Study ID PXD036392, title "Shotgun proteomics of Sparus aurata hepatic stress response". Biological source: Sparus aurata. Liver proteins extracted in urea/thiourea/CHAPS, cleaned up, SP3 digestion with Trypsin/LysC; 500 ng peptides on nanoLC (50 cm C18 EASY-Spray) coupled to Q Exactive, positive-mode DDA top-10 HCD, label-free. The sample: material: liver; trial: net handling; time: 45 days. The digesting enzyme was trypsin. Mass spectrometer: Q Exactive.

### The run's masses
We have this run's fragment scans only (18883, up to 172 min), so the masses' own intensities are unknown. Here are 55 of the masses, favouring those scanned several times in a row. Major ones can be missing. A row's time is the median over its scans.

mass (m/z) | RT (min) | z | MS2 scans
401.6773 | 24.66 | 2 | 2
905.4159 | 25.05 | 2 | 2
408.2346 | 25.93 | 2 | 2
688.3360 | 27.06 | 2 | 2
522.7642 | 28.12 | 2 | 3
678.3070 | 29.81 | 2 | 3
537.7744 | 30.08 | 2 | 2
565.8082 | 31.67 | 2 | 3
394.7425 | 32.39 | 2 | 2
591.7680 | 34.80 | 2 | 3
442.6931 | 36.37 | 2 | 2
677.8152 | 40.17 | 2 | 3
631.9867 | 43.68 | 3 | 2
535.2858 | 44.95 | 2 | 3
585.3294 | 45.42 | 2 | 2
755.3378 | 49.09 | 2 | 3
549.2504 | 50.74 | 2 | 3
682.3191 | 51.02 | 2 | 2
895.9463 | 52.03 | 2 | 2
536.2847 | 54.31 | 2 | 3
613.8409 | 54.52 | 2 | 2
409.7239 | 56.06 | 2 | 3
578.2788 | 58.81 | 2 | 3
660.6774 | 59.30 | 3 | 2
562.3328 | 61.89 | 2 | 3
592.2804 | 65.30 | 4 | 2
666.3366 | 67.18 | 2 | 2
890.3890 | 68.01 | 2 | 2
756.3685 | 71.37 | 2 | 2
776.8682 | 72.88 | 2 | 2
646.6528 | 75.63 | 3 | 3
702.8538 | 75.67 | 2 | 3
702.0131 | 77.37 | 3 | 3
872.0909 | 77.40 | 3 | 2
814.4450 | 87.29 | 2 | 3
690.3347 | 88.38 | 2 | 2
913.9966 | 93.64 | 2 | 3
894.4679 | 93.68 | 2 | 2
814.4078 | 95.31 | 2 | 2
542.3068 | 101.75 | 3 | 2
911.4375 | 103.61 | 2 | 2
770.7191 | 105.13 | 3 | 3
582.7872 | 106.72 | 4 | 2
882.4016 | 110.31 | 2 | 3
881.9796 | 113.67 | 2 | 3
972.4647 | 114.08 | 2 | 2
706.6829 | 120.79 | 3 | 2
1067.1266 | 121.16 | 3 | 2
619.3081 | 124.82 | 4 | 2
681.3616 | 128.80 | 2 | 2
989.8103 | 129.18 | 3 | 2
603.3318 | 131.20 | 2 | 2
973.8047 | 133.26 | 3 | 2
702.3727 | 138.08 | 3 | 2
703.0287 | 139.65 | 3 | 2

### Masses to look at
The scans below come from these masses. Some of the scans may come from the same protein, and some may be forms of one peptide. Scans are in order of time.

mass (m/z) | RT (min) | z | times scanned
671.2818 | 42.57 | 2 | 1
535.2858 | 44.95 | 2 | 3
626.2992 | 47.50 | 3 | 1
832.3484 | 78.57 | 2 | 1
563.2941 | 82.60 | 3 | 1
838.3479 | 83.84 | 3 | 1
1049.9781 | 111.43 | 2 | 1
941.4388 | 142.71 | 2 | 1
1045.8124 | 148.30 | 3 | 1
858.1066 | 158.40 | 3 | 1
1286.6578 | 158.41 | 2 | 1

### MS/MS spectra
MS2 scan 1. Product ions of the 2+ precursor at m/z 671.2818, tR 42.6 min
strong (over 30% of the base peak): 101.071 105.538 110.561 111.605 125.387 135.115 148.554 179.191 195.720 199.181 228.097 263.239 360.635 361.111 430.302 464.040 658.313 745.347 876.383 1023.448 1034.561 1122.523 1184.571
Annotation:
658.313 → y5
745.347 → y6
876.383 → y7
1023.448 → y8
101.071 → imm. Q
Peptide: GC[Carbamidomethyl]TFMSPEEQR
Match confidence: probable, 90%
Protein: Tripartite motif containing 25 (trim25, A0A671TFY1)

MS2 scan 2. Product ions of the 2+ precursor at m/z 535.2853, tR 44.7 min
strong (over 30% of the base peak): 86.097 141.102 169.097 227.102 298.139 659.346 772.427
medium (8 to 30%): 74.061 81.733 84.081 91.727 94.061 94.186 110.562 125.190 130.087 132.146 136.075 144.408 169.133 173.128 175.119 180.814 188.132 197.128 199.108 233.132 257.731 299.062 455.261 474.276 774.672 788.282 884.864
Annotation:
175.119 → y1
659.346 → y7
772.427 → y8
169.097 → b2
298.139 → b3
141.102 → a2
199.108 → internal PE-CO
227.102 → internal PE
86.097 → imm. L/I
Peptide: APEIGGEALGR
Match confidence: probable, 90%
Protein: Alpha-1 globin (LOC115576217, Q19LH3)

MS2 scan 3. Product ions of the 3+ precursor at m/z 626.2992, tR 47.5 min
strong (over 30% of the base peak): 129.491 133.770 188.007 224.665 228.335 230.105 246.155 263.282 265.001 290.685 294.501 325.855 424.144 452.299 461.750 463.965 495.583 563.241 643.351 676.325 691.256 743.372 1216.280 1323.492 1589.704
Annotation: -
Peptide: not identified

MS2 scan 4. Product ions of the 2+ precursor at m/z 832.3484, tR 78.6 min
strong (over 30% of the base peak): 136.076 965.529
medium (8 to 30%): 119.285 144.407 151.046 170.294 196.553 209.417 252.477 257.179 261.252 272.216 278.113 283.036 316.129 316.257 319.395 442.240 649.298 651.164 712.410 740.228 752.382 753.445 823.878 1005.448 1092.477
Annotation:
649.298 → y5
1005.448 → y8
1092.477 → y9
278.113 → b3
136.076 → imm. Y
Peptide: GGYYMSPC[Carbamidomethyl]VLDNC[Carbamidomethyl]K
Match confidence: probable, 90%
Protein: Aldehyde dehydrogenase 9 family, member A1a, tandem duplicate 1 (ALDH9A1, A0A671UY79)

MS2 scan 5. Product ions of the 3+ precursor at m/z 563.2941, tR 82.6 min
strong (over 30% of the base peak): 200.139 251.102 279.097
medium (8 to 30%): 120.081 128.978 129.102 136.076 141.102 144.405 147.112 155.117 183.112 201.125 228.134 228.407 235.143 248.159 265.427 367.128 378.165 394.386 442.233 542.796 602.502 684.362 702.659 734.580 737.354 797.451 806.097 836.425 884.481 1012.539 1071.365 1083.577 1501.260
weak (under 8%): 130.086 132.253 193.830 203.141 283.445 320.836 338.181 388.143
Annotation:
147.112 → y1
248.159 → y2
684.362 → y6
797.451 → y7
884.481 → y8
1012.539 → y9
1083.577 → y10
228.134 → b2
129.102 → y1-H2O
130.086 → y1-NH3
201.125 → y4-NH3++
200.139 → a2
338.181 → internal SIH
378.165 → internal DYV
136.076 → imm. Y
Peptide: NIDYVAQSIHEAVTK
Match confidence: confident, 99%
Protein: Aspartate aminotransferase (GOT1, A0A671WT87)

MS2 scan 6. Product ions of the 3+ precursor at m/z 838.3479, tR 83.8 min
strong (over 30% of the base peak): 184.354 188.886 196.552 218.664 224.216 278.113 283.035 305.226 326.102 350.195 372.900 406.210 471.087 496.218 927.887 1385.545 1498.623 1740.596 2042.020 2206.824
Annotation:
406.210 → y3
1385.545 → y11
1498.623 → y12
927.887 → y15++
278.113 → b3
Peptide: GGYYMSPC[Carbamidomethyl]VLDNC[Carbamidomethyl]KDDMTC[Carbamidomethyl]VK
Match confidence: probable, 90%
Protein: Aldehyde dehydrogenase 9 family, member A1a, tandem duplicate 1 (ALDH9A1, A0A671UY79)

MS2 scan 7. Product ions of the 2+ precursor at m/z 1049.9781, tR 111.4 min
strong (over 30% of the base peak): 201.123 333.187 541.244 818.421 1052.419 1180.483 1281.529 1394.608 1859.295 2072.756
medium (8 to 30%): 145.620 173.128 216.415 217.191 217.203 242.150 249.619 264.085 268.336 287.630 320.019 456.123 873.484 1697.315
Annotation:
333.187 → y3
1052.419 → y9
1180.483 → y10
1281.529 → y11
1394.608 → y12
242.150 → b3
818.421 → b8
541.244 → b6-NH3
Peptide: GALMANFLTQGQVC[Carbamidomethyl]C[Carbamidomethyl]N[Deamidated]GTR
Match confidence: probable, 90%
Protein: Aldehyde dehydrogenase 9 family, member A1a, tandem duplicate 1 (ALDH9A1, A0A671UY79)

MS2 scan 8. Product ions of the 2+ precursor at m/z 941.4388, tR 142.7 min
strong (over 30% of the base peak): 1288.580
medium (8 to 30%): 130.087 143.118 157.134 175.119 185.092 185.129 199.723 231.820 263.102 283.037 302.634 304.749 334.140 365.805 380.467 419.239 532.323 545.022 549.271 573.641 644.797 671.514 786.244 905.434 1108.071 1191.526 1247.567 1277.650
Annotation:
175.119 → y1
419.239 → y3
532.323 → y4
905.434 → y7
1191.526 → y10
1288.580 → y11
644.797 → y11++
185.129 → b2
157.134 → a2
263.102 → internal FD
Peptide: ALFDFPGNDEEDLPFR
Match confidence: probable, 90%
Protein: Adapter molecule crk (CRK, A0A671VWD4)

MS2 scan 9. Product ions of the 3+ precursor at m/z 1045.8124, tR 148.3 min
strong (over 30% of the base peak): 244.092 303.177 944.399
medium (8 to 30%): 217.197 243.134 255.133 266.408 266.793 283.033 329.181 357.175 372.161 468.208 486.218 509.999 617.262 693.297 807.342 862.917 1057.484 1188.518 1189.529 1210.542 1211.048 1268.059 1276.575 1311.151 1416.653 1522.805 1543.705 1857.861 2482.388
Annotation:
303.177 → y2
693.297 → y6
807.342 → y7
944.399 → y8
1057.484 → y9
1188.518 → y10
1543.705 → y13
1857.861 → y16
1210.542 → y21++
244.092 → b3
357.175 → b4
486.218 → b5
468.208 → b5-H2O
329.181 → a4
243.134 → internal LE
1189.529 → y10 iso1
1211.048 → y21++ iso1
Peptide: GEGLEVMTQAMMSNLQNLMLHNMGSDQR
Match confidence: probable, 90%
Protein: Cytochrome P450 family 8 subfamily B member 1, tandem duplicate 3 (CYP8B1, A0A671Y8T3)

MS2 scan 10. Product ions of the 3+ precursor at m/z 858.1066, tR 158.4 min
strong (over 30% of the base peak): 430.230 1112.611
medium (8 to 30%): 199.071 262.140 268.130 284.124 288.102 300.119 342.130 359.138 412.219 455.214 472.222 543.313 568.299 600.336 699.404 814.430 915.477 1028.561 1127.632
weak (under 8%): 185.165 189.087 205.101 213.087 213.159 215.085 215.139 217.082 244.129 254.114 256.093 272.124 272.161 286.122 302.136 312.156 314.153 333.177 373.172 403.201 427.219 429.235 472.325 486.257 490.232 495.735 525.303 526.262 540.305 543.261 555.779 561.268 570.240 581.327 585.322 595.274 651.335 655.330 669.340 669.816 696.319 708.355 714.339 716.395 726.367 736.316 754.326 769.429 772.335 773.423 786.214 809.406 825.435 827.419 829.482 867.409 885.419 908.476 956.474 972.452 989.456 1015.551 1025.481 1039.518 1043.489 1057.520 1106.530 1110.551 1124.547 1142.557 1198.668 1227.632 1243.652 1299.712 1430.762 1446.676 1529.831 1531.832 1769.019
Annotation:
262.140 → y2
333.177 → y3
430.230 → y4
543.313 → y5
272.161 → y5++
600.336 → y6
699.404 → y7
814.430 → y8
915.477 → y9
1028.561 → y10
1127.632 → y11
1198.668 → y12
1299.712 → y13
1430.762 → y14
1529.831 → y15
217.082 → b2
772.335 → b7
885.419 → b8
972.452 → b9
1043.489 → b10
1142.557 → b11
244.129 → y2-H2O
412.219 → y4-H2O
525.303 → y5-H2O
199.071 → b2-H2O
300.119 → b3-H2O
754.326 → b7-H2O
867.409 → b8-H2O
1025.481 → b10-H2O
1124.547 → b11-H2O
189.087 → a2
185.165 → internal VL-CO
213.087 → internal PD
213.159 → internal VL
215.139 → internal LT
272.124 → internal DVG
284.124 → internal PAD
342.130 → internal PDE
373.172 → internal TDVG
403.201 → internal AVMT
429.235 → internal VLTD
455.214 → internal PDEL
568.299 → internal PDELL
655.330 → internal PDELLS
Peptide: DTTPDELLSAVMTAVLTDVGLPADK
Match confidence: confident, 99%
Protein: Acetyl-CoA acyltransferase 1 (ACAA1, A0A671VMM4)

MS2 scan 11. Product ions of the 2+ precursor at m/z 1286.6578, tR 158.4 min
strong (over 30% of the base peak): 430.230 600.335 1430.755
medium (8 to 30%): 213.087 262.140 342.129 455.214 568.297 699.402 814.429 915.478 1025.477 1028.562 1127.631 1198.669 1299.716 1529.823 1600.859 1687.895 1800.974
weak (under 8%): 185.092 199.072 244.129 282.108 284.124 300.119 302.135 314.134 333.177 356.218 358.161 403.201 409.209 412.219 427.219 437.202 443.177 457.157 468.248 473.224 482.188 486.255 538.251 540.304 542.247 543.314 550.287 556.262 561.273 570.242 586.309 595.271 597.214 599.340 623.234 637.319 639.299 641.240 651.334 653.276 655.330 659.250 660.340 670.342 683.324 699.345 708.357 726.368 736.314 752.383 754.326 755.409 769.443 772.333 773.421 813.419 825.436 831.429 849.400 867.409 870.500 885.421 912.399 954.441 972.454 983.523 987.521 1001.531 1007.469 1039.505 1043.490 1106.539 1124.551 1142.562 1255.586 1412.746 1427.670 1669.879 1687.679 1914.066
The same neutral mass as scan 10, at another charge and at about the same time. Recurring here: scan 10's y8, y9, y10, y11, y12, y13, y14 and y15.
Annotation:
262.140 → y2
333.177 → y3
430.230 → y4
543.314 → y5
600.335 → y6
699.402 → y7
814.429 → y8
915.478 → y9
1028.562 → y10
1127.631 → y11
1198.669 → y12
1299.716 → y13
1430.755 → y14
1529.823 → y15
1600.859 → y16
1687.895 → y17
1800.974 → y18
1914.066 → y19
659.250 → b6
772.333 → b7
885.421 → b8
972.454 → b9
1043.490 → b10
1142.562 → b11
244.129 → y2-H2O
412.219 → y4-H2O
1412.746 → y14-H2O
1669.879 → y17-H2O
199.072 → b2-H2O
300.119 → b3-H2O
641.240 → b6-H2O
754.326 → b7-H2O
867.409 → b8-H2O
954.441 → b9-H2O
1025.477 → b10-H2O
1124.551 → b11-H2O
1255.586 → b12-H2O
1427.670 → b14-H2O
185.092 → internal PD-CO
213.087 → internal PD
284.124 → internal PAD
314.134 → internal TPD
342.129 → internal PDE
356.218 → internal ELL
358.161 → internal DEL
403.201 → internal AVMT
443.177 → internal TPDE
455.214 → internal PDEL
568.297 → internal PDELL
655.330 → internal PDELLS
Peptide: DTTPDELLSAVMTAVLTDVGLPADK
Match confidence: confident, 99%
Protein: Acetyl-CoA acyltransferase 1 (ACAA1, A0A671VMM4)

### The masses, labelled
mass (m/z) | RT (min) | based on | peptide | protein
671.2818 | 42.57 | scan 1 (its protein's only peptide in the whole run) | GC[Carbamidomethyl]TFMSPEEQR | trim25 (rests on one peptide)
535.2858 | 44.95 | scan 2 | APEIGGEALGR | Alpha-1 globin (Q19LH3)
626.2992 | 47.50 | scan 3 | unknown | -
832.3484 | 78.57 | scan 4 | GGYYMSPC[Carbamidomethyl]VLDNC[Carbamidomethyl]K | ALDH9A1
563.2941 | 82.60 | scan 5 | NIDYVAQSIHEAVTK | GOT1
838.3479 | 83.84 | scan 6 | GGYYMSPC[Carbamidomethyl]VLDNC[Carbamidomethyl]KDDMTC[Carbamidomethyl]VK | ALDH9A1
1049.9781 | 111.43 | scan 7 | GALMANFLTQGQVC[Carbamidomethyl]C[Carbamidomethyl]N[Deamidated]GTR | ALDH9A1
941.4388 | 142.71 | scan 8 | ALFDFPGNDEEDLPFR | CRK
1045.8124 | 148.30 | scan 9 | GEGLEVMTQAMMSNLQNLMLHNMGSDQR | CYP8B1
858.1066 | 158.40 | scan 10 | DTTPDELLSAVMTAVLTDVGLPADK | ACAA1
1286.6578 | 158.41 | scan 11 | DTTPDELLSAVMTAVLTDVGLPADK | ACAA1

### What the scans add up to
- Scans 4, 6 and 7: 3 peptides of Aldehyde dehydrogenase 9 family, member A1a, tandem duplicate 1 (ALDH9A1, A0A671UY79). These scans cover residues 409-427 and 503-523 of its 628 residues.